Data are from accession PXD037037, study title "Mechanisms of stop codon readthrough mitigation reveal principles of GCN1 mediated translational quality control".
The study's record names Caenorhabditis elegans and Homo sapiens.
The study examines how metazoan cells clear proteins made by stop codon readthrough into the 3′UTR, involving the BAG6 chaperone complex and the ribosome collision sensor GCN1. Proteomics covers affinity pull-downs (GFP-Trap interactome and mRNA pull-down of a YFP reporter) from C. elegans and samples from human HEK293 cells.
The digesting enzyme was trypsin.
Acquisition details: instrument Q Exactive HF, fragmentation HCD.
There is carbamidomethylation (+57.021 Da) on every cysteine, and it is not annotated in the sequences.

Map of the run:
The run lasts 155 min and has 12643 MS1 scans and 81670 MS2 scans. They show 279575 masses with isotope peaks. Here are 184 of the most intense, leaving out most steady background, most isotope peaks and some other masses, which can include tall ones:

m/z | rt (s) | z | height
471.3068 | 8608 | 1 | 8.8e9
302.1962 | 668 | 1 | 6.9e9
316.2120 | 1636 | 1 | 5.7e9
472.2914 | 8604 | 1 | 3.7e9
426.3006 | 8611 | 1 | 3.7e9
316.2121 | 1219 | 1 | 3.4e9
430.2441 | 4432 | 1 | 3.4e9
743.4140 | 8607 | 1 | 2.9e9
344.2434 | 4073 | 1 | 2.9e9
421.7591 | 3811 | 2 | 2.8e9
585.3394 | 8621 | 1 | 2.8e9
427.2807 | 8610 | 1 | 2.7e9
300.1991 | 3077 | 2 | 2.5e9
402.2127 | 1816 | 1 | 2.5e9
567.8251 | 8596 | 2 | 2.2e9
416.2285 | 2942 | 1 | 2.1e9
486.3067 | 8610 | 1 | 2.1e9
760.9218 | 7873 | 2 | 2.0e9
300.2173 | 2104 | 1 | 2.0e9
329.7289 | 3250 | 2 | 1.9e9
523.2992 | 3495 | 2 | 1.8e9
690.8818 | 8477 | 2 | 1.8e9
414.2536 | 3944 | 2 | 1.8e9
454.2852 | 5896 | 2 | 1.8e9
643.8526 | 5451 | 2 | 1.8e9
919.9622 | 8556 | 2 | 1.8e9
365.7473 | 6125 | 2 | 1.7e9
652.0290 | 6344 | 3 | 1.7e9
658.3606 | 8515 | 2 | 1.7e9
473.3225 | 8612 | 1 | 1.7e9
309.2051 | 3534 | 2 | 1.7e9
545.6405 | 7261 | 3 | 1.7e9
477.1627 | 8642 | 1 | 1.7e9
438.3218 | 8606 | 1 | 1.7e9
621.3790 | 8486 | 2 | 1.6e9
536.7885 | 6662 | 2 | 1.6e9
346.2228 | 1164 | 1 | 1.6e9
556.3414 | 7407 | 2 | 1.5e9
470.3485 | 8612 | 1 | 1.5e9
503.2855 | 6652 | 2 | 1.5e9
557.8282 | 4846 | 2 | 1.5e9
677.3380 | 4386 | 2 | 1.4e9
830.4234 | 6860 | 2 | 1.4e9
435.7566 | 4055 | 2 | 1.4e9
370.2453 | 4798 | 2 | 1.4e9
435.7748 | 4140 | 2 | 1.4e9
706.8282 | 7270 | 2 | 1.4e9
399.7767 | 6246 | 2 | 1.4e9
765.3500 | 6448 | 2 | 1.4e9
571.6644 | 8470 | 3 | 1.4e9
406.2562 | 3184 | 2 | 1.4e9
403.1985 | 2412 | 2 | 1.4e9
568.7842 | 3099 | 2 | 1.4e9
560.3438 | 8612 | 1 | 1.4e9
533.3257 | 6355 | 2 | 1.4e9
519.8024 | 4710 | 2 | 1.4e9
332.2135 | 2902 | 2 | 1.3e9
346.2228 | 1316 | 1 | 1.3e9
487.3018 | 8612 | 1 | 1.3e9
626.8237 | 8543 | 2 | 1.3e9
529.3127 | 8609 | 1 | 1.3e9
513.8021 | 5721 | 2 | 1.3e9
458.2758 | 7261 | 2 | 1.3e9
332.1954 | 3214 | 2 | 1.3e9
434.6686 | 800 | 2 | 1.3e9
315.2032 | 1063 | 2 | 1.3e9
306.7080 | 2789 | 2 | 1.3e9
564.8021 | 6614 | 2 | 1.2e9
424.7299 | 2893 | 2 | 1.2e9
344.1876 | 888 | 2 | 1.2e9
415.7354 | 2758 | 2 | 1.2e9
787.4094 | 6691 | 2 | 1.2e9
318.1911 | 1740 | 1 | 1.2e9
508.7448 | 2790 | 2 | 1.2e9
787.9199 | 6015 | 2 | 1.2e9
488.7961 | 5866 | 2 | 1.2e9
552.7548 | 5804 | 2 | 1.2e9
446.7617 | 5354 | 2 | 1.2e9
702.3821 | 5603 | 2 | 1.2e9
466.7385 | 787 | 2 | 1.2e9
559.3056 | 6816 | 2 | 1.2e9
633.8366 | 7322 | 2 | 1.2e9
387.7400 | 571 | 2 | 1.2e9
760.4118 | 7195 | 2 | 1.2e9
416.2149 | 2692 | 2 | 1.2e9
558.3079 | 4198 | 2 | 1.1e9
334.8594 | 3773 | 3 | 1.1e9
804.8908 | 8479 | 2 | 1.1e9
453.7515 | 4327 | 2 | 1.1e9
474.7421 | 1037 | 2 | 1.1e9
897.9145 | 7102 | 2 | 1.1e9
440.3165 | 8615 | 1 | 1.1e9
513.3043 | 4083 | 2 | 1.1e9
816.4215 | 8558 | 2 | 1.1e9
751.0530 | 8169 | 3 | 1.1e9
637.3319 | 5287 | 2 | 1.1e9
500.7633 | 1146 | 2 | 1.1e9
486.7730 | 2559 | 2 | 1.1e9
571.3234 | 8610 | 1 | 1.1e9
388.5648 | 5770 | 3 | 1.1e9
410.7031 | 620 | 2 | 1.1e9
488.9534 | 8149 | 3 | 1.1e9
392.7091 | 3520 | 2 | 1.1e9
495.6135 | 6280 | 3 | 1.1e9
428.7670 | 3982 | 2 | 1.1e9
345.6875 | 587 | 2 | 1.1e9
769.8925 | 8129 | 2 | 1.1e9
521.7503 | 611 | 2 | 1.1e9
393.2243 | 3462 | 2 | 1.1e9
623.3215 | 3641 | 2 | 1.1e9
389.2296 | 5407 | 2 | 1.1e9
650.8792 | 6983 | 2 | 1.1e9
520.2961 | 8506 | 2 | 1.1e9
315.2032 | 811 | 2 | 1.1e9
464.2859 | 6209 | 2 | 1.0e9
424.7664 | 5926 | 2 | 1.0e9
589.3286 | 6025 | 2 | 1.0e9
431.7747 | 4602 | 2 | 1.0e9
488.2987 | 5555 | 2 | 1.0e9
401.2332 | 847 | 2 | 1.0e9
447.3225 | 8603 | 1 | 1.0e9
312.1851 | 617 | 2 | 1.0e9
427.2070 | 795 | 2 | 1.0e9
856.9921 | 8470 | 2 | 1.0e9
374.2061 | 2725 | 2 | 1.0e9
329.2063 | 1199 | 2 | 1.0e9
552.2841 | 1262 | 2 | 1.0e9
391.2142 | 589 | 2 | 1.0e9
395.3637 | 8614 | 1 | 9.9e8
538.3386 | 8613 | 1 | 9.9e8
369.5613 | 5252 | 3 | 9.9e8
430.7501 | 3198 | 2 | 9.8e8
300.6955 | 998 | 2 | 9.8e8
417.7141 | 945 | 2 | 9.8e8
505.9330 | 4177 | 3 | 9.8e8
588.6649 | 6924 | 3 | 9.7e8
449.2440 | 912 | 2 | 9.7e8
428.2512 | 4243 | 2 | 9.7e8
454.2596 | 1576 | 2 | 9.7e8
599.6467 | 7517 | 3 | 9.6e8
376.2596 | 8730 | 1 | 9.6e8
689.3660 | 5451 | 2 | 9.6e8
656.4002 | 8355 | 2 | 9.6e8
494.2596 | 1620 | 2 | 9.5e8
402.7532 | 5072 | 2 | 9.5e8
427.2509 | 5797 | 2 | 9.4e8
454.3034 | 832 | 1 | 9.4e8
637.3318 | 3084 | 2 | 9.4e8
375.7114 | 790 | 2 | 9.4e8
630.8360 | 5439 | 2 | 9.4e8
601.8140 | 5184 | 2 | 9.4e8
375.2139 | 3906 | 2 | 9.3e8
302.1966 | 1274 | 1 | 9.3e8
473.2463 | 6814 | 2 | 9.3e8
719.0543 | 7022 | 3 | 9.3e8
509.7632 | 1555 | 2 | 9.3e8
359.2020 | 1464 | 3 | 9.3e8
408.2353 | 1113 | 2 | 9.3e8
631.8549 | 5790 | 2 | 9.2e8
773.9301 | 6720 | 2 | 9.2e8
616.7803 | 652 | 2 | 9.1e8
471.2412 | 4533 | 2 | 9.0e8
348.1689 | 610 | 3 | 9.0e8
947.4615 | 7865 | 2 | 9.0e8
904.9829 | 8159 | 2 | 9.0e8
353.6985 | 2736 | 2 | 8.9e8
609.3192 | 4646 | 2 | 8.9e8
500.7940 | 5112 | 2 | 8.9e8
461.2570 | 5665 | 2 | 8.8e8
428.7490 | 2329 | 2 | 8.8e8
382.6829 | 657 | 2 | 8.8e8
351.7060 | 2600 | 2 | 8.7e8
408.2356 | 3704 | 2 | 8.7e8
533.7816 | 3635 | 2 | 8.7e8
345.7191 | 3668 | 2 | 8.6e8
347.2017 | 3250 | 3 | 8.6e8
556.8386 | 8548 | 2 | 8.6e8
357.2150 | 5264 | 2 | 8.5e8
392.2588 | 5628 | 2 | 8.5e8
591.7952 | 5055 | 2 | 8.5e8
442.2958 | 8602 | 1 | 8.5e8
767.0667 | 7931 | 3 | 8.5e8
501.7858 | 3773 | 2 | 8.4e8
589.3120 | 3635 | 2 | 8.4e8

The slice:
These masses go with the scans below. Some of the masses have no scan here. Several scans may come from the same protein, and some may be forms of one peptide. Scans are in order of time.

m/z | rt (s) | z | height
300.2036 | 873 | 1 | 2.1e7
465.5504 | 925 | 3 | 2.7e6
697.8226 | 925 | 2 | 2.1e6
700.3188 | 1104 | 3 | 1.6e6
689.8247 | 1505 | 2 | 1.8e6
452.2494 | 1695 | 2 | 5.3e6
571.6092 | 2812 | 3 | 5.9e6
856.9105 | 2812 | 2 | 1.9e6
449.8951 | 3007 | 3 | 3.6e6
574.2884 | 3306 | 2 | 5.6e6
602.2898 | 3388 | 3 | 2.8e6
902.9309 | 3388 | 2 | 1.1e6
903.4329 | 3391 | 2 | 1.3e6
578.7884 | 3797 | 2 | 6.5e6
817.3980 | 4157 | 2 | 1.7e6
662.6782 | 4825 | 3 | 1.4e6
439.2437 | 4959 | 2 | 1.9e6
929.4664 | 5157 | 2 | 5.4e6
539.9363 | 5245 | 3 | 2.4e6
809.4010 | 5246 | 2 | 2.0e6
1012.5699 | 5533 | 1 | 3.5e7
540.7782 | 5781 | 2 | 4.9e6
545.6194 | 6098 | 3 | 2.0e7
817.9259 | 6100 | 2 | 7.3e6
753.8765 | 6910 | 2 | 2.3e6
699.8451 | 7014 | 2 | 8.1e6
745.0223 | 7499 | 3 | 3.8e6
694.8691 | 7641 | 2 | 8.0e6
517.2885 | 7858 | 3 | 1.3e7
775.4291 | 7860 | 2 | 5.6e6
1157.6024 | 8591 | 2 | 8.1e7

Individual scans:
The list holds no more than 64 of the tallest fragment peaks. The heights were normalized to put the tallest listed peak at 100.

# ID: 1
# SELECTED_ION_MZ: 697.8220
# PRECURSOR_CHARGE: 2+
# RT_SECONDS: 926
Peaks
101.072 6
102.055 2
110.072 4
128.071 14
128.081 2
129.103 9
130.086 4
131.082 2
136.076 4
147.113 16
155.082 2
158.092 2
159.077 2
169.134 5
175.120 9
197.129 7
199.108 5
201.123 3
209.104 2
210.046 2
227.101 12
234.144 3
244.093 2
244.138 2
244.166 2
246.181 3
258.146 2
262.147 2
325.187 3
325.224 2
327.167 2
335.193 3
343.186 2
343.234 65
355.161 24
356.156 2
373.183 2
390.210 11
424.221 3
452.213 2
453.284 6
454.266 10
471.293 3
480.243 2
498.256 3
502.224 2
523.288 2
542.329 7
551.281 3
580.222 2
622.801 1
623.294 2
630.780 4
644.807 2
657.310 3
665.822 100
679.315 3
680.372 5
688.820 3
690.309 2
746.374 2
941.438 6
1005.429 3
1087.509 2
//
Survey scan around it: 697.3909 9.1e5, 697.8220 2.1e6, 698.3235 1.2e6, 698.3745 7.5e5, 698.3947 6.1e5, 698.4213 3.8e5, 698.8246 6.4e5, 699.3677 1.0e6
Assignment: SREEM[+15.9949]LQDQSR (90%)
Protein: Myosin-2 (myo-2, P12845)
Annotated peaks: 665.822 = parent-CH4SO^2+, 390.210 = y_3, 175.120 = y_1, 101.072 = imm. Q, 688.820 = parent-H2O^2+, 1005.429 = b_8, 356.156 = b_3-NH3, 244.138 = b_2, 102.055 = imm. E, 746.374 = y_6, 262.147 = y_2, 373.183 = b_3, 158.092 = y_1-NH3, 502.224 = b_4

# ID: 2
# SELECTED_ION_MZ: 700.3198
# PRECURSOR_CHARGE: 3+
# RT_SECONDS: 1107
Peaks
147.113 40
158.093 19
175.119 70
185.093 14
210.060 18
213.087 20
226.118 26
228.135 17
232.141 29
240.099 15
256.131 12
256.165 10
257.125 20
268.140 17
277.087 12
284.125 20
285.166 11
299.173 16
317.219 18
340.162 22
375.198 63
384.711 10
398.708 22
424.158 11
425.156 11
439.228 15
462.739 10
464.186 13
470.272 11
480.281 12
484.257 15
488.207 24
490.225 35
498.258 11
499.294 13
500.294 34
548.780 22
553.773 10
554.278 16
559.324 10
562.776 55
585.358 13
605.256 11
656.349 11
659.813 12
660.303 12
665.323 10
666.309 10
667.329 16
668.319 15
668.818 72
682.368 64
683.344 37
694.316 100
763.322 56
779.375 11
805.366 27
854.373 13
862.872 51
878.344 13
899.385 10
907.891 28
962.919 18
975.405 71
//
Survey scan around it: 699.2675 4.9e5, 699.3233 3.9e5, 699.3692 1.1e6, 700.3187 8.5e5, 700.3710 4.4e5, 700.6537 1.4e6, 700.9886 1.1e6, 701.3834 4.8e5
Assignment: QRPREEQAEPDGTDDAER (99%)
Protein: Myosin-2 (myo-2, P12845)
Annotated peaks: 694.316 = parent-H2O^3+, 668.818 = b_11^2+, 975.405 = y_9, 175.119 = y_1, 375.198 = y_3, 763.322 = y_7, 562.776 = b_9^2+, 862.872 = b_15^2+, 490.225 = y_4, 907.891 = y_16^2+, 805.366 = b_14^2+, 488.207 = y_9^2+, 398.708 = b_6^2+, 213.087 = PD internal, 158.093 = y_1-NH3, 962.919 = b_17^2+, 268.140 = b_2-NH3, 185.093 = PD-CO internal, 878.344 = y_8, 854.373 = b_15-NH3^2+, 659.813 = b_11-H2O^2+, 660.303 = b_11-NH3^2+, 285.166 = b_2, 779.375 = b_6-NH3, 605.256 = y_5, 498.258 = b_8^2+, 462.739 = b_7^2+, 899.385 = y_16-NH3^2+, 553.773 = b_9-H2O^2+

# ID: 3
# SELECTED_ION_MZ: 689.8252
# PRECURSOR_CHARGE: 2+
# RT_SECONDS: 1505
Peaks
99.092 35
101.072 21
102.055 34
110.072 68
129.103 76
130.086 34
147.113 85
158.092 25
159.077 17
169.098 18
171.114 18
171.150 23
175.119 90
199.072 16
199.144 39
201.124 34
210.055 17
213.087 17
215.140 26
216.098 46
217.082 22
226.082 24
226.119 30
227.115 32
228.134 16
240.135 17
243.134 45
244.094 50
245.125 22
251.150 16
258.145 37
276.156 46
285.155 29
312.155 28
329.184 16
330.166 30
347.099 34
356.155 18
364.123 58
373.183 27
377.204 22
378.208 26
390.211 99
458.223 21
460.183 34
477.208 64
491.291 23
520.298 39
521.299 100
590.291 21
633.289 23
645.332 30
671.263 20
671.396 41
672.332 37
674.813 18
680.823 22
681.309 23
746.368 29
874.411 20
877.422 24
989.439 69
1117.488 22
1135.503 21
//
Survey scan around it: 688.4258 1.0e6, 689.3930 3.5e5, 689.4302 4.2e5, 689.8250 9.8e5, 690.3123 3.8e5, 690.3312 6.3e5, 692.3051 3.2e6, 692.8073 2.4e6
Against scan 1, the neutral mass is about 15.99 Da lighter. Shared peaks include that scan's b_3, y_1, y_3 and y_6. Shifted by that mass: scan 1's b_8 to 989.439.
Assignment: SREEMLQDQSR (99%)
Protein: Myosin-2 (myo-2, P12845)
Annotated peaks: 390.211 = y_3, 175.119 = y_1, 989.439 = b_8, 102.055 = imm. E, 227.115 = b_2-NH3, 746.368 = y_6, 373.183 = b_3, 158.092 = y_1-NH3, 877.422 = y_7, 681.309 = parent-NH3^2+, 633.289 = y_5, 245.125 = y_2-NH3, 1117.488 = b_9, 680.823 = parent-H2O^2+, 101.072 = imm. Q, 1135.503 = y_9, 874.411 = b_7, 356.155 = b_3-NH3

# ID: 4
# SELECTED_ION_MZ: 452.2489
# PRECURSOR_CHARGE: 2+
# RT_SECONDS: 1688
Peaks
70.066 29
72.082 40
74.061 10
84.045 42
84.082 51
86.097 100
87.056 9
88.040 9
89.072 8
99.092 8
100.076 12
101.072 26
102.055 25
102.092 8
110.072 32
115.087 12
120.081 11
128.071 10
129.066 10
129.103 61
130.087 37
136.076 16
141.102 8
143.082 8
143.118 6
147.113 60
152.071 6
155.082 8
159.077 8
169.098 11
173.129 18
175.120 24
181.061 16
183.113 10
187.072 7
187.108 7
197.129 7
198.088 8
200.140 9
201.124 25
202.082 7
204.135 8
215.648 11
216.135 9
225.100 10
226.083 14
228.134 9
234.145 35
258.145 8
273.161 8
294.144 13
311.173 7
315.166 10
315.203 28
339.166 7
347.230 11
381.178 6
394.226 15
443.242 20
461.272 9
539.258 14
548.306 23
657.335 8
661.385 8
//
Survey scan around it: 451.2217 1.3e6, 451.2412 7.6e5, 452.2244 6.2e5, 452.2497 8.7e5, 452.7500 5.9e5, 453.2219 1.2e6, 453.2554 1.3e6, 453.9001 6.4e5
Assignment: QNLSNLSK (99%)
Protein: Myosin-2 (myo-2, P12845)
Annotated peaks: 86.097 = imm. L/I, 129.103 = y_1-H2O, 147.113 = y_1, 84.082 = imm. K-NH3, 84.045 = imm. Q-NH3, 130.087 = y_1-NH3, 234.145 = y_2, 101.072 = a_1, 548.306 = y_5, 443.242 = parent-H2O^2+, 226.083 = b_2-NH3, 539.258 = b_5-H2O, 347.230 = y_3, 315.166 = NLS internal, 225.100 = b_2-H2O, 87.056 = imm. N, 461.272 = y_4, 216.135 = y_2-H2O, 661.385 = y_6, 339.166 = b_3-NH3

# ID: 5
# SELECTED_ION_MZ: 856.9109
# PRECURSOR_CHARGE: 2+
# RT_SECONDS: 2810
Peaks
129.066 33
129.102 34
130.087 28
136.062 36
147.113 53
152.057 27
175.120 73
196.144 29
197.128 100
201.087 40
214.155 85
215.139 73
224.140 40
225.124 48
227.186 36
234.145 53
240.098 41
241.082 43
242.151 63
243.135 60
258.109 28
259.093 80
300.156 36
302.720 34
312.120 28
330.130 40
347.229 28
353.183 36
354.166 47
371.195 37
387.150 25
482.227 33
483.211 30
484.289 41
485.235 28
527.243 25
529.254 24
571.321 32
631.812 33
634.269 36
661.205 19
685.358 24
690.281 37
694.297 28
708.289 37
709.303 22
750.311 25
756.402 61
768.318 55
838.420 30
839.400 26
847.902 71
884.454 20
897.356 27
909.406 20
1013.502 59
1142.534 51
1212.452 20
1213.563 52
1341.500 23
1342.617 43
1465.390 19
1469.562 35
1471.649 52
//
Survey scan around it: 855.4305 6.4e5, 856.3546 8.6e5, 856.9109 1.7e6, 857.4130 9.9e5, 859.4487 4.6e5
Assignment: QLEEAEEQANSHLSK (99%)
Protein: Myosin-2 (myo-2, P12845)
Annotated peaks: 214.155 = a_2, 259.093 = EE internal, 215.139 = LE-CO internal, 847.902 = parent-H2O^2+, 242.151 = b_2, 756.402 = y_7, 243.135 = LE internal, 1013.502 = y_9, 147.113 = y_1, 234.145 = y_2, 1213.563 = y_11, 1471.649 = y_13, 1142.534 = y_10, 225.124 = b_2-NH3, 354.166 = b_3-NH3, 241.082 = EE-H2O internal, 1342.617 = y_12, 484.289 = y_4, 240.098 = EQ-H2O internal, 330.130 = EEA internal, 201.087 = EA internal, 224.140 = b_2-H2O, 371.195 = b_3, 353.183 = b_3-H2O, 129.102 = y_1-H2O, 482.227 = b_4-H2O, 571.321 = y_5, 483.211 = b_4-NH3, 347.229 = y_3, 312.120 = EEA-H2O internal, 258.109 = EQ internal, 130.087 = y_1-NH3, 387.150 = EEQ internal, 685.358 = y_6, 884.454 = y_8

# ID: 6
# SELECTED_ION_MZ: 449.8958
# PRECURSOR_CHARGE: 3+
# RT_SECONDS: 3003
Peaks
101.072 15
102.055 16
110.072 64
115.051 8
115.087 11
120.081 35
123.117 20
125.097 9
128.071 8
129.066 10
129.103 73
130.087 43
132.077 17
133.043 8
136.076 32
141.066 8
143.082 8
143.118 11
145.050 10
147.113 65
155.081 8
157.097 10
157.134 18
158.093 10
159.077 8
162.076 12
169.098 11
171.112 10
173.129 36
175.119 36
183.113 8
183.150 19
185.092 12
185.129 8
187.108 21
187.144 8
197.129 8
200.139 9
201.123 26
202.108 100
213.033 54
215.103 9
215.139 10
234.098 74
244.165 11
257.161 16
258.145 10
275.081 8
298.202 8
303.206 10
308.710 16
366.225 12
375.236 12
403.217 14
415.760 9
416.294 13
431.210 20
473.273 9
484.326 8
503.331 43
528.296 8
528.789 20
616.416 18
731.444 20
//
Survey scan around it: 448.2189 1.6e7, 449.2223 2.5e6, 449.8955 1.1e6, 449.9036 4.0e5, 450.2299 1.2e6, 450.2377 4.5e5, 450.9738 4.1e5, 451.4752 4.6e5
Assignment: NCQDVDLSLRK (99%)
Protein: Myosin-2 (myo-2, P12845)
Annotated peaks: 129.103 = y_1-H2O, 147.113 = y_1, 130.087 = y_1-NH3, 503.331 = y_4, 528.789 = y_9-NH3^2+, 731.444 = y_6, 616.416 = y_5, 308.710 = y_5^2+, 101.072 = imm. Q, 416.294 = y_3, 366.225 = y_6^2+, 415.760 = y_7^2+, 473.273 = y_8^2+, 200.139 = y_3-NH3^2+, 275.081 = b_2, 528.296 = y_9-H2O^2+, 133.043 = imm. C(cam)

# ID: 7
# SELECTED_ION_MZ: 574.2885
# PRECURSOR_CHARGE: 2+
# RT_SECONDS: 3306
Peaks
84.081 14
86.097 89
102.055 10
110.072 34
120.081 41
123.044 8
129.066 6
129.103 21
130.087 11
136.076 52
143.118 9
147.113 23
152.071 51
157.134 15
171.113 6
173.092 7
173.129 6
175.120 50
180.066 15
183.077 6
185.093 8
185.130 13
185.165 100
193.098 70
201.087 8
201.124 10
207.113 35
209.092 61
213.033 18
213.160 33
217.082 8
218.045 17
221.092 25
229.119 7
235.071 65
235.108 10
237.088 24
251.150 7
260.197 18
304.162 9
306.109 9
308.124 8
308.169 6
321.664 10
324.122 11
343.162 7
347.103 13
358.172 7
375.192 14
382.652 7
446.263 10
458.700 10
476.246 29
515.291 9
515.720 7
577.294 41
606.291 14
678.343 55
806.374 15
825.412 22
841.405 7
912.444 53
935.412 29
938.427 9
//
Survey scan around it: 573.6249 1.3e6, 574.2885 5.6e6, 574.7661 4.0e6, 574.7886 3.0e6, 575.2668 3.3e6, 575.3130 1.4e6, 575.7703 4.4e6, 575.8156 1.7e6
Assignment: LVEAECADLK (99%)
Protein: Myosin-2 (myo-2, P12845)
Annotated peaks: 185.165 = a_2, 86.097 = imm. L/I, 213.160 = b_2, 935.412 = y_8, 147.113 = y_1, 129.103 = y_1-H2O, 260.197 = y_2, 806.374 = y_7, 84.081 = imm. K-NH3, 606.291 = y_5, 347.103 = CAD internal, 130.087 = y_1-NH3, 102.055 = imm. E, 446.263 = y_4

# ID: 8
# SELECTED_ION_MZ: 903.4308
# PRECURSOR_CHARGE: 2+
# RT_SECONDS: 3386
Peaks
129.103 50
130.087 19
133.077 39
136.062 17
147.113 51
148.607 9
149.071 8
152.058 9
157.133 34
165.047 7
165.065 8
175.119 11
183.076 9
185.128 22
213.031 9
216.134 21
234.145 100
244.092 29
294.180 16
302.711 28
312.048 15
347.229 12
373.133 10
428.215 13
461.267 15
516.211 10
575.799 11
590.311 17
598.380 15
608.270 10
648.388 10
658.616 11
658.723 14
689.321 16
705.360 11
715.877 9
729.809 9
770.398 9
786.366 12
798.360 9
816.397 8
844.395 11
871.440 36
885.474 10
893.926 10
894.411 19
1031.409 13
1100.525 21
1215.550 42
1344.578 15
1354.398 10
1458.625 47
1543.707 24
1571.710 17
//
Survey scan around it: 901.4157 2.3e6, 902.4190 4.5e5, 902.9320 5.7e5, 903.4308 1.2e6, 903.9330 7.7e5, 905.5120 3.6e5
Assignment: ALQDEMRQQDENISK via the M+1 peak (99%)
Protein: Myosin-2 (myo-2, P12845)
Annotated peaks: 234.145 = y_2, 147.113 = y_1, 129.103 = y_1-H2O, 1458.625 = b_12, 1215.550 = b_10, 157.133 = a_2, 244.092 = QD internal, 1543.707 = a_13, 185.128 = b_2, 216.134 = y_2-H2O, 1100.525 = b_9, 130.087 = y_1-NH3, 894.411 = parent-NH3^2+, 590.311 = y_5, 1571.710 = b_13, 689.321 = y_11^2+, 461.267 = y_4, 1344.578 = b_11, 428.215 = b_4, 347.229 = y_3, 786.366 = b_13^2+, 844.395 = b_7, 373.133 = QDE internal, 608.270 = b_10^2+, 893.926 = parent-H2O^2+, 729.809 = b_12^2+, 816.397 = a_7

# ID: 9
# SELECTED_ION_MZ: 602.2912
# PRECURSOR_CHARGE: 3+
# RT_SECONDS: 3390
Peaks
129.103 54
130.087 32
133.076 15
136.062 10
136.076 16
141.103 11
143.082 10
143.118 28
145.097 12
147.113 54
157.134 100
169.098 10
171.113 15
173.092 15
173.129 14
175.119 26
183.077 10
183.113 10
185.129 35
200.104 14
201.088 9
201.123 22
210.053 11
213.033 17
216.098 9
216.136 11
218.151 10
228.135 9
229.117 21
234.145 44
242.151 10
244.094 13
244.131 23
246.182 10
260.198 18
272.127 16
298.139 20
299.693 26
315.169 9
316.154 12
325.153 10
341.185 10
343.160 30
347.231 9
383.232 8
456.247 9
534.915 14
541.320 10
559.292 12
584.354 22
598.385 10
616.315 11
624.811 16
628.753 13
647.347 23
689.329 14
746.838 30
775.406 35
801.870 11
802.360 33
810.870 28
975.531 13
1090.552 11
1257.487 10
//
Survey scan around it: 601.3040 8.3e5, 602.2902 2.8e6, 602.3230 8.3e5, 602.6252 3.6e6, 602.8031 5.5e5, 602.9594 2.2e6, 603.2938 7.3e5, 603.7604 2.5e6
Assignment: ALQDEMRQQDENISK (99%)
Protein: Myosin-2 (myo-2, P12845)
Annotated peaks: 157.134 = a_2, 147.113 = y_1, 129.103 = y_1-H2O, 234.145 = y_2, 185.129 = b_2, 802.360 = y_13-NH3^2+, 130.087 = y_1-NH3, 746.838 = y_12^2+, 810.870 = y_13^2+, 624.811 = y_10^2+, 689.329 = y_11^2+, 559.292 = y_9^2+, 801.870 = y_13-H2O^2+, 216.136 = y_2-H2O, 347.231 = y_3, 315.169 = NIS internal

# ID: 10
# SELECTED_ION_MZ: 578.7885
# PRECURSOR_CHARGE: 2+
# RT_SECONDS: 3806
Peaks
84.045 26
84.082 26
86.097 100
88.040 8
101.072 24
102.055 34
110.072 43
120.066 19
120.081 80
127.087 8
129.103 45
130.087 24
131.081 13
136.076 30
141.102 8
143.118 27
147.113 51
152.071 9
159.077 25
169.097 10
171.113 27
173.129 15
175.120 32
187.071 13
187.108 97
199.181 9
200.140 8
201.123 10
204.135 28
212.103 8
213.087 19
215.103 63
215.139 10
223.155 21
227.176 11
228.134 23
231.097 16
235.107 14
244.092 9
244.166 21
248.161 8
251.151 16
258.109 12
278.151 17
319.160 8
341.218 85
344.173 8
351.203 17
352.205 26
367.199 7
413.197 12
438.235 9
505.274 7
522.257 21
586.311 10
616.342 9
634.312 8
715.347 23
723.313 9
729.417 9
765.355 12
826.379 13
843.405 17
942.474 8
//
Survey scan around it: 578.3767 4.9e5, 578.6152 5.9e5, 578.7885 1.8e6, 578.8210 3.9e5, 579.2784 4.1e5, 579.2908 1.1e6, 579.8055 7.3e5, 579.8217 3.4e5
Assignment: DVVQEMNPPK (99%)
Protein: Myosin-2 (myo-2, P12845)
Annotated peaks: 187.108 = a_2, 341.218 = y_3, 215.103 = b_2, 147.113 = y_1, 129.103 = y_1-H2O, 102.055 = imm. E, 84.082 = imm. K-NH3, 84.045 = imm. E-H2O, 130.087 = y_1-NH3, 101.072 = imm. Q, 715.347 = y_6, 244.166 = y_2, 843.405 = y_7, 826.379 = y_7-NH3, 413.197 = y_7-H2O^2+, 438.235 = y_4-NH3, 942.474 = y_8, 88.040 = a_1

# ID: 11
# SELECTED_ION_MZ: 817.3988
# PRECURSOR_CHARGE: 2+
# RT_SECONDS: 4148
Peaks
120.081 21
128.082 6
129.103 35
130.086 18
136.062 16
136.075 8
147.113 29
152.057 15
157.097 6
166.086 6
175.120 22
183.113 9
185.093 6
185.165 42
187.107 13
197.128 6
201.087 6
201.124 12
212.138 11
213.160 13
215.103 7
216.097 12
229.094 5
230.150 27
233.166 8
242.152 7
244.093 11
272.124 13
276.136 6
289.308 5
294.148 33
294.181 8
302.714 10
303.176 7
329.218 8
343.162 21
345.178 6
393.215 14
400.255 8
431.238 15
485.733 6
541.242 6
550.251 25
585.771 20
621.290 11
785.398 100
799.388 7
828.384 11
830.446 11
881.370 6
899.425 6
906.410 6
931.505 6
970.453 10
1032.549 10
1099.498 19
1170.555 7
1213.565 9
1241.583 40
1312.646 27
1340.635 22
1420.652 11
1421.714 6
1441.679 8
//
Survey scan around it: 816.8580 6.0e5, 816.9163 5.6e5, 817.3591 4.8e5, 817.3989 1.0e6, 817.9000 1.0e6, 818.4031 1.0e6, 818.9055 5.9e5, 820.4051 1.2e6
Assignment: DLQERADAAEAAVM[+15.9949]K (99%)
Protein: Myosin-2 (myo-2, P12845)
Annotated peaks: 785.398 = parent-CH4SO^2+, 1241.583 = b_12, 129.103 = y_1-H2O, 294.148 = y_2, 147.113 = y_1, 230.150 = y_2-CH4SO, 1312.646 = a_13, 550.251 = b_10^2+, 1340.635 = b_13, 343.162 = AAEA internal, 585.771 = b_11^2+, 1099.498 = b_10, 130.086 = y_1-NH3, 393.215 = y_3, 272.124 = AAE internal, 201.124 = a_2, 621.290 = b_12^2+, 828.384 = b_7, 970.453 = b_9, 400.255 = y_4-CH4SO, 329.218 = y_3-CH4SO, 1170.555 = b_11, 242.152 = AAV internal, 541.242 = b_10-H2O^2+, 276.136 = y_2-H2O, 899.425 = b_8, 485.733 = b_9^2+

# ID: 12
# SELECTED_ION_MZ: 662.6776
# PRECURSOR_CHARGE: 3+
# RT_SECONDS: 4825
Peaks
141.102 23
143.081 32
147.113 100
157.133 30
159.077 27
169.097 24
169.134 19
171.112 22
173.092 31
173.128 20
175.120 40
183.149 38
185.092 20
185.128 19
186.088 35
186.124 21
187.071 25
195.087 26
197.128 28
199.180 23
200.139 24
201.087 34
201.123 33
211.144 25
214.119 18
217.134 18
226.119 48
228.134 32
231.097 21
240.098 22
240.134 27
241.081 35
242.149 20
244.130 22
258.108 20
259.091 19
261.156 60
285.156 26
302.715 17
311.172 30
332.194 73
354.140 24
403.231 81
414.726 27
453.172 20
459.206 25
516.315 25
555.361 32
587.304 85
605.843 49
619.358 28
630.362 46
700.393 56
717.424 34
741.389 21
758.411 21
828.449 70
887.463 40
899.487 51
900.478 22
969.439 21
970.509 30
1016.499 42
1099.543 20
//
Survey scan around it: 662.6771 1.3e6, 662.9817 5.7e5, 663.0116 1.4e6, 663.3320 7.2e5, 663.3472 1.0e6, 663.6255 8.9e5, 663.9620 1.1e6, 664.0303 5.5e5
Assignment: KLTEDLQAAEEQNLAANK (99%)
Protein: Myosin-2 (myo-2, P12845)
Annotated peaks: 147.113 = y_1, 587.304 = b_5, 403.231 = y_4, 332.194 = y_3, 828.449 = b_7, 261.156 = y_2, 700.393 = b_6, 899.487 = b_8, 630.362 = y_6, 1016.499 = y_9, 887.463 = y_8, 241.081 = EE-H2O internal, 186.088 = AN internal, 201.087 = AE internal, 228.134 = NL internal, 143.081 = AA internal, 173.092 = AE-CO internal, 157.133 = LA-CO internal, 970.509 = b_9, 414.726 = b_7^2+, 285.156 = b_5-H2O^2+, 516.315 = y_5, 459.206 = LTED internal, 200.139 = NL-CO internal, 244.130 = y_2-NH3, 240.098 = EQ-H2O internal, 758.411 = y_7, 231.097 = TE internal, 741.389 = y_7-NH3, 258.108 = EQ internal, 242.149 = LQ internal, 185.128 = LA internal, 259.091 = EE internal

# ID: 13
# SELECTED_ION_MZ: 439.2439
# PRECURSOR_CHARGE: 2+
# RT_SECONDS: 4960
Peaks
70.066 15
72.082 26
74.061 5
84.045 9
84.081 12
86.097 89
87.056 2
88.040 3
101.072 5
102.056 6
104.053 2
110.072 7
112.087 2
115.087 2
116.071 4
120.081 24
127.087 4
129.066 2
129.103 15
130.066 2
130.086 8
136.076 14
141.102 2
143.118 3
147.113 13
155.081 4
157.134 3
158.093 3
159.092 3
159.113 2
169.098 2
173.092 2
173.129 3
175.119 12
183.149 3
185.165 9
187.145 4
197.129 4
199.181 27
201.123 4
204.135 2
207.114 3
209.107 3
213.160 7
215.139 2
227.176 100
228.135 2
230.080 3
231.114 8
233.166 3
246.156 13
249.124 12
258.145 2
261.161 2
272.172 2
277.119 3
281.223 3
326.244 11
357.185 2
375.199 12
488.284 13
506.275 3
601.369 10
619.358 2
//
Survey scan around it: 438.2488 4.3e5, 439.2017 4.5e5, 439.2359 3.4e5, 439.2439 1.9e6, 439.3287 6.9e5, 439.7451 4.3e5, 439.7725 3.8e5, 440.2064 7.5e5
Assignment: EFLIEAR (75%); else anything else (25%)
Protein: Probable phosphomannomutase (F52B11.2, Q9XUE6), if the peptide is right
Annotated peaks: 86.097 = imm. L/I, 120.081 = imm. F, 246.156 = y_2, 488.284 = y_4, 175.119 = y_1, 249.124 = a_2, 375.199 = y_3, 601.369 = y_5, 84.045 = imm. E-H2O, 102.056 = a_1, 158.093 = y_1-NH3, 277.119 = b_2, 112.087 = imm. R-NH3, 357.185 = y_3-H2O

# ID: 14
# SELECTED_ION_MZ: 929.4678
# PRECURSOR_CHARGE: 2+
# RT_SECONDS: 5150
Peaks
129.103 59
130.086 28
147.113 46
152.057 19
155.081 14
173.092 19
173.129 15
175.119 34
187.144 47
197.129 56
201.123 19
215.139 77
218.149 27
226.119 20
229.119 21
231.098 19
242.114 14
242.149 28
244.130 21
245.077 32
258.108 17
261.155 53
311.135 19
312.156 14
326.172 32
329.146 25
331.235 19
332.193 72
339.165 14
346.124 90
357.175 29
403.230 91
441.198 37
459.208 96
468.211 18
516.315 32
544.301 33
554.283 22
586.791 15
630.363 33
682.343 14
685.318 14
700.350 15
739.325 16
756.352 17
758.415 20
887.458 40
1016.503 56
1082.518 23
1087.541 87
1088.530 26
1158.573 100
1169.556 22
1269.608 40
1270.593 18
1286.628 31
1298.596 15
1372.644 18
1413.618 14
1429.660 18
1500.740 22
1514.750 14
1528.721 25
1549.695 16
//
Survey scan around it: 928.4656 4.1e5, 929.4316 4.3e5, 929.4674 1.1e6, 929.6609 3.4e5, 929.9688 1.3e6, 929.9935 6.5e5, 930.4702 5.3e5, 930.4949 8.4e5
Relative to scan 12, this peptide measures about 128.09 Da lighter. Shared peaks include scan 12's y_2, y_3, y_4, y_5, y_6, y_7, y_8 and y_9. Moved by the same mass: that scan's b_5 to 459.208 (b_4 here), b_7 to 700.350 (b_6 here).
Assignment: LTEDLQAAEEQNLAANK (99%)
Protein: Myosin-2 (myo-2, P12845)
Annotated peaks: 1158.573 = y_11, 459.208 = b_4, 403.230 = y_4, 346.124 = TED internal, 1087.541 = y_10, 215.139 = b_2, 332.193 = y_3, 129.103 = y_1-H2O, 1016.503 = y_9, 197.129 = b_2-H2O, 261.155 = y_2, 187.144 = a_2, 147.113 = y_1, 887.458 = y_8, 1269.608 = y_12-NH3, 441.198 = b_4-H2O, 630.363 = y_6, 245.077 = ED internal, 516.315 = y_5, 326.172 = b_3-H2O, 1286.628 = y_12, 357.175 = DLQ internal, 242.149 = LQ internal, 130.086 = y_1-NH3, 554.283 = b_5-H2O, 244.130 = y_2-NH3, 229.119 = DL internal, 758.415 = y_7, 231.098 = TE internal, 201.123 = DL-CO internal, 258.108 = EQ internal, 700.350 = b_6, 682.343 = b_6-H2O, 1514.750 = y_14

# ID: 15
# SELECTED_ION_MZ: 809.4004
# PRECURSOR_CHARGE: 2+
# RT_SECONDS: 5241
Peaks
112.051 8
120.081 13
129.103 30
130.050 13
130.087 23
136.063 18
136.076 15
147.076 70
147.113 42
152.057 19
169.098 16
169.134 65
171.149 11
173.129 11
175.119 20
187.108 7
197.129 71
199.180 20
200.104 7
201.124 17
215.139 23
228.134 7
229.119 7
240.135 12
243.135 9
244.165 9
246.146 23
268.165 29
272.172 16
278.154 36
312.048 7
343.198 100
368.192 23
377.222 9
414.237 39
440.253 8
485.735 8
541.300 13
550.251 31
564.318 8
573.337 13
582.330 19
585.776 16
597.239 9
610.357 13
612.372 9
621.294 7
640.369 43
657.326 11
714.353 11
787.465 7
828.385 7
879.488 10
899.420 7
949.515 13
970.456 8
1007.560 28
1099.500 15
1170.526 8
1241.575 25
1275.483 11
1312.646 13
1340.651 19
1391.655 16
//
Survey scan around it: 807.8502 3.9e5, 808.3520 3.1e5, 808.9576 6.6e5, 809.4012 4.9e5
Compared with scan 11, this peptide measures about 16.00 Da lighter. Shared peaks include that scan's b_9^2+, b_10, b_10^2+, b_11^2+, b_12, b_12^2+, b_13 and y_1. Shifted by that mass: that scan's y_2 to 278.154, y_3 to 377.222.
Assignment: DLQERADAAEAAVMK (99%)
Protein: Myosin-2 (myo-2, P12845)
Annotated peaks: 147.113 = y_1, 278.154 = y_2, 550.251 = b_10^2+, 129.103 = y_1-H2O, 1241.575 = b_12, 130.087 = y_1-NH3, 1340.651 = b_13, 201.124 = a_2, 585.776 = b_11^2+, 1099.500 = b_10, 1312.646 = a_13, 377.222 = y_3, 485.735 = b_9^2+, 970.456 = b_9, 1170.526 = b_11, 828.385 = b_7, 899.420 = b_8, 621.294 = b_12^2+, 229.119 = b_2

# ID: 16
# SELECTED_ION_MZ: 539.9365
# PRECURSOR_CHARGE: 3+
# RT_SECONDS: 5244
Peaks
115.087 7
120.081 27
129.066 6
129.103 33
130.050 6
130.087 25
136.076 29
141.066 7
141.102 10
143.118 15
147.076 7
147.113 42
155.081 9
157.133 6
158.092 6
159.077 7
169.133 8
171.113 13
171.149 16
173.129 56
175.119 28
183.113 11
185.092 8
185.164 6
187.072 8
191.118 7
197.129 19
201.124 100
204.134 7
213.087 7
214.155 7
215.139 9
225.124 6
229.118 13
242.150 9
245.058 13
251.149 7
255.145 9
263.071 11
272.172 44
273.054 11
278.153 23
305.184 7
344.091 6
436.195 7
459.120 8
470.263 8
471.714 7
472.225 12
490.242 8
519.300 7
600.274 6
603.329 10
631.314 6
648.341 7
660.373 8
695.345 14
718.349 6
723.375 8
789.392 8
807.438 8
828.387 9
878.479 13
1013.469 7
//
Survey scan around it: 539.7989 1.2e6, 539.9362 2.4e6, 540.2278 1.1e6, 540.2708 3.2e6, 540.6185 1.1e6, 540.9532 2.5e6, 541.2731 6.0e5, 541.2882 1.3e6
The same neutral mass as scan 15, at another charge and at about the same time. Shared peaks include that scan's b_2, b_7, y_1 and y_2.
Assignment: DLQERADAAEAAVMK (99%)
Protein: Myosin-2 (myo-2, P12845)
Annotated peaks: 201.124 = a_2, 147.113 = y_1, 129.103 = y_1-H2O, 130.087 = y_1-NH3, 278.153 = y_2, 695.345 = y_13^2+, 229.118 = b_2, 828.387 = b_7, 242.150 = AAV internal, 648.341 = y_6, 519.300 = y_5, 631.314 = y_12^2+

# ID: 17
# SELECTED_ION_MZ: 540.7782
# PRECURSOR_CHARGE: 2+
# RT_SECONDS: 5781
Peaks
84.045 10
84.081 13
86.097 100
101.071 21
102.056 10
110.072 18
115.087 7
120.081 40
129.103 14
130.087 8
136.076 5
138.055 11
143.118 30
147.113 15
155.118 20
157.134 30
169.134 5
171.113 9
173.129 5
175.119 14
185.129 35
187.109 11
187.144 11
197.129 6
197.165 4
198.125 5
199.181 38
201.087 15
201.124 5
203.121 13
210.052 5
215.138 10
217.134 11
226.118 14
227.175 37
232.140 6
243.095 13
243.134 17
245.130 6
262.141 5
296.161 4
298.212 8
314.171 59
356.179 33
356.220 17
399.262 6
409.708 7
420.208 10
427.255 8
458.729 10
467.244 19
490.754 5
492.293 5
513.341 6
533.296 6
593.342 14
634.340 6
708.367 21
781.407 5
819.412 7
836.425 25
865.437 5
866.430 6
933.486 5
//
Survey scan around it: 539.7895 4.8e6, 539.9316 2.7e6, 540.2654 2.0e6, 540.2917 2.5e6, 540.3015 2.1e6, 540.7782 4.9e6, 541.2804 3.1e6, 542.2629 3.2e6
Assignment: FPQDTFLGR (99%)
Protein: Sideroflexin-5 (sfxn-5, Q5FC79)
Annotated peaks: 86.097 = imm. L/I, 120.081 = imm. F, 836.425 = y_7, 101.071 = imm. Q, 708.367 = y_6, 467.244 = y_8^2+, 593.342 = y_5, 175.119 = y_1, 217.134 = a_2, 84.045 = imm. Q-NH3, 458.729 = y_8-NH3^2+, 819.412 = y_7-NH3, 409.708 = y_7-H2O^2+, 245.130 = b_2, 232.140 = y_2, 933.486 = y_8, 492.293 = y_4

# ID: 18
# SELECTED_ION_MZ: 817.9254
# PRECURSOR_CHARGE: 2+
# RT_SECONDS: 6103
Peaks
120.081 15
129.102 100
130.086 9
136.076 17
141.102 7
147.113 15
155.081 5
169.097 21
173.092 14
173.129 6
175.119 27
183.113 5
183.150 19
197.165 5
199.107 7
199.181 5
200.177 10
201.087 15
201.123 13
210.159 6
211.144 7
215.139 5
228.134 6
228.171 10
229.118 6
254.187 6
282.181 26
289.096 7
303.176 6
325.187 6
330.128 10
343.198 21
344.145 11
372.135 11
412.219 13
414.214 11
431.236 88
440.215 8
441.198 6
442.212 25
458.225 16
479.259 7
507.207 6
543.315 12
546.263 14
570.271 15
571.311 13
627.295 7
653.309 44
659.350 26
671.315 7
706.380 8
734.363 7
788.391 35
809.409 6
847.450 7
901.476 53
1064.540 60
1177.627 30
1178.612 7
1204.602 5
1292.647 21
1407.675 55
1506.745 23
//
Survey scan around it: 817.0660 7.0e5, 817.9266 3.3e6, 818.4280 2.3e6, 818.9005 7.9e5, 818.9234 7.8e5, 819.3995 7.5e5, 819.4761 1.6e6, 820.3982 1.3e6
Assignment: KVDDLYLELDGAQR (99%)
Protein: Myosin-2 (myo-2, P12845)
Annotated peaks: 431.236 = y_4, 1064.540 = y_9, 1407.675 = y_12, 901.476 = y_8, 788.391 = y_7, 1177.627 = y_10, 175.119 = y_1, 659.350 = y_6, 1506.745 = y_13, 1292.647 = y_11, 343.198 = b_3, 136.076 = imm. Y, 458.225 = b_4, 546.263 = y_5, 201.123 = DL-CO internal, 571.311 = b_5, 543.315 = a_5, 414.214 = y_4-NH3, 344.145 = DDL internal, 228.171 = b_2, 200.177 = a_2, 330.128 = VDD internal, 440.215 = b_4-H2O, 211.144 = b_2-NH3, 847.450 = b_7, 809.409 = parent-NH3^2+, 210.159 = b_2-H2O, 507.207 = DDLY internal, 325.187 = b_3-H2O, 303.176 = y_2, 229.118 = DL internal, 441.198 = b_4-NH3, 1204.602 = b_10

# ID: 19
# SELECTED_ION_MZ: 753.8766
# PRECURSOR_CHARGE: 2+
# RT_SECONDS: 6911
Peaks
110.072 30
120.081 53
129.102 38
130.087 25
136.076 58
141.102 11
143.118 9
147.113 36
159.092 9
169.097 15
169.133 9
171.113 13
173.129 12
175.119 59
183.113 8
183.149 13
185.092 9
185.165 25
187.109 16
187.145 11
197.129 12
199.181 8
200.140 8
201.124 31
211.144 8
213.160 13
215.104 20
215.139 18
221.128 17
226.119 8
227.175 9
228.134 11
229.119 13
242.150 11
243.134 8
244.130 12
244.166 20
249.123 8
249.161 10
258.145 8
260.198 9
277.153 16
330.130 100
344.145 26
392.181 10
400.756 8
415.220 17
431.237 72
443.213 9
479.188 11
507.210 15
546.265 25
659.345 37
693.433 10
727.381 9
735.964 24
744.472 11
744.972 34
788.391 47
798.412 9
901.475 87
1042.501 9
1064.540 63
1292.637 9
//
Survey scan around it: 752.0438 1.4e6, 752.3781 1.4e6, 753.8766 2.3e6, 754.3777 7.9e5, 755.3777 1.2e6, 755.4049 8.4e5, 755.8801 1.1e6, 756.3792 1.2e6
Against scan 18, the neutral mass is about 128.10 Da lighter. The peaks in common include that scan's y_1, y_4, y_5, y_6, y_7, y_8 and y_9. Shifted by that mass: scan 18's b_3 to 215.104 (b_2 here), b_4 to 330.130 (b_3 here), b_5 to 443.213 (b_4 here).
Assignment: VDDLYLELDGAQR (99%)
Protein: Myosin-2 (myo-2, P12845)
Annotated peaks: 330.130 = b_3, 901.475 = y_8, 431.237 = y_4, 1064.540 = y_9, 175.119 = y_1, 136.076 = imm. Y, 788.391 = y_7, 659.345 = y_6, 201.124 = DL-CO internal, 344.145 = DDL internal, 546.265 = y_5, 215.104 = b_2, 215.139 = LE-CO internal, 415.220 = a_4, 187.109 = a_2, 277.153 = LY internal, 507.210 = DDLY internal, 229.119 = DL internal, 249.161 = LY-CO internal, 392.181 = DLY internal, 443.213 = b_4, 243.134 = LE internal

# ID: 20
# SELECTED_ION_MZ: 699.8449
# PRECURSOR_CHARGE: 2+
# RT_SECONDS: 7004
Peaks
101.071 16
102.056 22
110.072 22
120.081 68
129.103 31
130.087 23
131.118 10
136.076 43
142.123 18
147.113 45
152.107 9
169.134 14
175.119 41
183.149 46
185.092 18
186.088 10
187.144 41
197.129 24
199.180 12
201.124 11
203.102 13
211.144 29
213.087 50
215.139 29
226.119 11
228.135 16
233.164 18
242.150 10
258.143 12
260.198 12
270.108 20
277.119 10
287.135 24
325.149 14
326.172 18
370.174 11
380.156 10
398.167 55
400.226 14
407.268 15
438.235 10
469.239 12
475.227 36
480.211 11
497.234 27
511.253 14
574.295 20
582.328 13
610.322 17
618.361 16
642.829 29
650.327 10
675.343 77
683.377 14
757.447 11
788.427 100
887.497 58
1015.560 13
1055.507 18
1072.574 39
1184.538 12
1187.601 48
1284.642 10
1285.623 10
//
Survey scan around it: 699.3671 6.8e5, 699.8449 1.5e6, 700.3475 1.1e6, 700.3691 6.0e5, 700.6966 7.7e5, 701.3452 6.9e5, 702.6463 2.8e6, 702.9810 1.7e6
Assignment: LTEDEQFEFLK (99%)
Protein: SCP domain-containing protein (CELE_Y54G2A.15, Q9N3B8)
Annotated peaks: 120.081 = imm. F, 147.113 = y_1, 187.144 = a_2, 129.103 = y_1-H2O, 215.139 = b_2, 197.129 = b_2-H2O, 130.087 = y_1-NH3, 102.056 = imm. E, 326.172 = b_3-H2O, 1055.507 = y_8, 101.071 = imm. Q, 407.268 = y_3, 683.377 = y_5, 1184.538 = y_9, 260.198 = y_2

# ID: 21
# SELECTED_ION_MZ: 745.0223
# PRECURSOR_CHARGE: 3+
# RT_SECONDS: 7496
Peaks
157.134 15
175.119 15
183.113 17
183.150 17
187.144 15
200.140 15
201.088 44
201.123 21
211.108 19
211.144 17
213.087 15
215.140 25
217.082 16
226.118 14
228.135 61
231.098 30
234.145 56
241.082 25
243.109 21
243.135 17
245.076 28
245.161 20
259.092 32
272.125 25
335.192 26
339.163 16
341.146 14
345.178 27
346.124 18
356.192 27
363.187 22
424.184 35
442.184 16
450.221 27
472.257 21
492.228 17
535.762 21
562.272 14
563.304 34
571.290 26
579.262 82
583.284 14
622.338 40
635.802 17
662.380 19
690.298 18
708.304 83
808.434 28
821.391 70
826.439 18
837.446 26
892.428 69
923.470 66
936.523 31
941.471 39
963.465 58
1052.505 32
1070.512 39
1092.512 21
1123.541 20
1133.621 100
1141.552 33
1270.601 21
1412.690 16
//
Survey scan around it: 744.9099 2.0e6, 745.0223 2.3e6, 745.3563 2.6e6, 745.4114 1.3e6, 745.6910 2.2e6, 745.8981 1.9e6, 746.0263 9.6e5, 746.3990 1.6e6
Assignment: EELQRGLDEAEAALESEESK (99%)
Protein: Myosin-2 (myo-2, P12845)
Annotated peaks: 708.304 = y_6, 579.262 = y_5, 821.391 = y_7, 892.428 = y_8, 923.470 = b_8-H2O, 963.465 = y_9, 234.145 = y_2, 201.088 = EA internal, 1070.512 = b_9, 941.471 = b_8, 1141.552 = b_10, 259.092 = b_2, 1052.505 = y_19^2+, 231.098 = a_2, 808.434 = b_7-H2O, 245.076 = DE internal, 345.178 = y_3-H2O, 272.125 = AEA internal, 215.140 = EL-CO internal, 241.082 = b_2-H2O, 363.187 = y_3, 1092.512 = y_10, 1270.601 = b_11, 535.762 = b_9^2+, 1123.541 = b_10-H2O, 690.298 = y_6-H2O, 826.439 = b_7, 346.124 = ESE internal, 492.228 = y_4, 635.802 = b_11^2+, 243.135 = EL internal, 217.082 = ES internal, 1412.690 = b_13, 562.272 = b_10-H2O^2+
Likely co-fragmented peptide: LNQPINFVIDTSK (2+), giving 228.135 = b_2, 335.192 = y_3, 356.192 = b_3, 450.221 = y_4, 563.304 = y_5, 1133.621 = y_10

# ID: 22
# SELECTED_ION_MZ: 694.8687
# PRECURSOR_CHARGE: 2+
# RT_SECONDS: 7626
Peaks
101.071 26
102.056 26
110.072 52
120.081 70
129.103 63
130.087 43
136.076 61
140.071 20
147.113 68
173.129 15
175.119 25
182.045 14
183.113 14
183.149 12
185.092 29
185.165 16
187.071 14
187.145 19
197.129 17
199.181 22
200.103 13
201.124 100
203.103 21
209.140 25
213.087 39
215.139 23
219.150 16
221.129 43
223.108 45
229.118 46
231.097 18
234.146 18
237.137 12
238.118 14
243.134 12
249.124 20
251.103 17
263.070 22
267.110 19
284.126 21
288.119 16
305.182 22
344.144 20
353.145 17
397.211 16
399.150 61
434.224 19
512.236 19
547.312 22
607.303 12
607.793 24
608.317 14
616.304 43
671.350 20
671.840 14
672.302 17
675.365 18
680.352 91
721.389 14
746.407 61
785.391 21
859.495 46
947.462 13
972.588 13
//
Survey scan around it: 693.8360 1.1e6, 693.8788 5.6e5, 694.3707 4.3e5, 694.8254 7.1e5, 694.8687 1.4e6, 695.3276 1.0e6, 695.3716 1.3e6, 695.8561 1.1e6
Assignment: ETADLLAQLEASK (99%)
Protein: Myosin-2 (myo-2, P12845)
Annotated peaks: 147.113 = y_1, 129.103 = y_1-H2O, 399.150 = b_4-H2O, 746.407 = y_7, 859.495 = y_8, 130.087 = y_1-NH3, 213.087 = b_2-H2O, 101.071 = imm. Q, 102.056 = a_1, 547.312 = y_5, 305.182 = y_3, 284.126 = b_3-H2O, 203.103 = a_2, 512.236 = b_5-H2O, 434.224 = y_4, 234.146 = y_2, 231.097 = b_2, 675.365 = y_6, 288.119 = TAD internal, 972.588 = y_9

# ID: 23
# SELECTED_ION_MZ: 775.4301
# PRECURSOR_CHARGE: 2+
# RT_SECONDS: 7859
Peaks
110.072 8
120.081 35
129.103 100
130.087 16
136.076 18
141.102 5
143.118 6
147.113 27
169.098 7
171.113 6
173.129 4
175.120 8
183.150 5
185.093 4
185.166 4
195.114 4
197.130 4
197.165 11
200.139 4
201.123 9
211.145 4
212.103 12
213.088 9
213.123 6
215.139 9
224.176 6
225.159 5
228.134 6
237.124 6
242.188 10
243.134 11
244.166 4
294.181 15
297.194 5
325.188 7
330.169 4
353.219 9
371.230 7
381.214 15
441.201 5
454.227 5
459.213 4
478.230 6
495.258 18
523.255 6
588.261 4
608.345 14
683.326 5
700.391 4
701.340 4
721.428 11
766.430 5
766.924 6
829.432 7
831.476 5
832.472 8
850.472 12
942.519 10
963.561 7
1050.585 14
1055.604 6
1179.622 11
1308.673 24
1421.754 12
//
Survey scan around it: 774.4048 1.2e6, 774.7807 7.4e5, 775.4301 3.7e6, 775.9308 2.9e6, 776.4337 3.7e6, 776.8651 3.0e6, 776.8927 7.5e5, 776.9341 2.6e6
Assignment: KLEESLELLNSFK (99%)
Protein: Sideroflexin-5 (sfxn-5, Q5FC79)
Annotated peaks: 129.103 = y_1-H2O, 120.081 = imm. F, 147.113 = y_1, 1308.673 = y_11, 495.258 = y_4, 130.087 = y_1-NH3, 294.181 = y_2, 381.214 = y_3, 1050.585 = y_9, 608.345 = y_5, 1421.754 = y_12, 850.472 = y_7, 721.428 = y_6, 243.134 = LE internal, 1179.622 = y_10, 242.188 = b_2, 942.519 = b_8, 215.139 = LE-CO internal, 201.123 = SL internal, 353.219 = b_3-H2O, 829.432 = b_7, 371.230 = b_3, 963.561 = y_8, 224.176 = b_2-H2O, 1055.604 = b_9, 766.924 = parent-NH3^2+, 228.134 = LN internal, 478.230 = y_4-NH3, 766.430 = parent-H2O^2+, 225.159 = b_2-NH3, 200.139 = LN-CO internal, 173.129 = SL-CO internal, 700.391 = b_6, 330.169 = ESL internal, 459.213 = LEES internal

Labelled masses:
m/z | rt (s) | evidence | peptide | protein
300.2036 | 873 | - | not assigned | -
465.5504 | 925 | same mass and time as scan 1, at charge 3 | SREEM[+15.9949]LQDQSR | myo-2
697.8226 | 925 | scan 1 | SREEM[+15.9949]LQDQSR | myo-2
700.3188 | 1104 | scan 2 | QRPREEQAEPDGTDDAER | myo-2
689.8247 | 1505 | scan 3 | SREEMLQDQSR | myo-2
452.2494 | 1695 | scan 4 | QNLSNLSK | myo-2
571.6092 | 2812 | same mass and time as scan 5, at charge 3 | QLEEAEEQANSHLSK | myo-2
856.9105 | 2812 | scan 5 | QLEEAEEQANSHLSK | myo-2
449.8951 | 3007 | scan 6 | NCQDVDLSLRK | myo-2
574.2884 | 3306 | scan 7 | LVEAECADLK | myo-2
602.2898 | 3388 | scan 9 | ALQDEMRQQDENISK | myo-2
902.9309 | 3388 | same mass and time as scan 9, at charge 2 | ALQDEMRQQDENISK | myo-2
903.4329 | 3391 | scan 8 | ALQDEMRQQDENISK via the M+1 peak | myo-2
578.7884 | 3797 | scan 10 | DVVQEMNPPK | myo-2
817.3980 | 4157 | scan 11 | DLQERADAAEAAVM[+15.9949]K | myo-2
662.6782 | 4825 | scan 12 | KLTEDLQAAEEQNLAANK | myo-2
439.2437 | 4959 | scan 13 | EFLIEAR (uncertain) | F52B11.2, if the peptide is right
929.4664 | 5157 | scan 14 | LTEDLQAAEEQNLAANK | myo-2
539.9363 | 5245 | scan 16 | DLQERADAAEAAVMK | myo-2
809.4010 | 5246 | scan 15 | DLQERADAAEAAVMK | myo-2
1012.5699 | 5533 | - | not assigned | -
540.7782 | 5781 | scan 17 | FPQDTFLGR | sfxn-5
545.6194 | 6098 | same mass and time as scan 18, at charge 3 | KVDDLYLELDGAQR | myo-2
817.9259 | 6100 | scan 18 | KVDDLYLELDGAQR | myo-2
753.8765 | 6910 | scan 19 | VDDLYLELDGAQR | myo-2
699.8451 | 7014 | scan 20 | LTEDEQFEFLK | SCP domain-containing protein (Q9N3B8)
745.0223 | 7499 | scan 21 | EELQRGLDEAEAALESEESK | myo-2
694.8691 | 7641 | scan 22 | ETADLLAQLEASK | myo-2
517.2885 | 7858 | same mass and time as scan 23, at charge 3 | KLEESLELLNSFK | sfxn-5
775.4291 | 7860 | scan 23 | KLEESLELLNSFK | sfxn-5
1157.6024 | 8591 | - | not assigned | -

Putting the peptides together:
- Scans 1, 2, 3, 4, 5, 6, 7, 8, 9, 10, 11, 12, 14, 15, 16, 18, 19, 21 and 22: 15 peptides of Myosin-2 (myo-2, P12845). These scans cover residues 15-25, 70-79, 370-387, 899-911, 958-967, 969-979, 993-1007, 1021-1038, 1343-1350, 1475-1488, 1554-1573, 1808-1822 and 1897-1911 of its 1947 residues.
- Scans 17 and 23: 2 peptides of Sideroflexin-5 (sfxn-5, Q5FC79). These scans cover residues 23-31 and 50-62 of its 331 residues.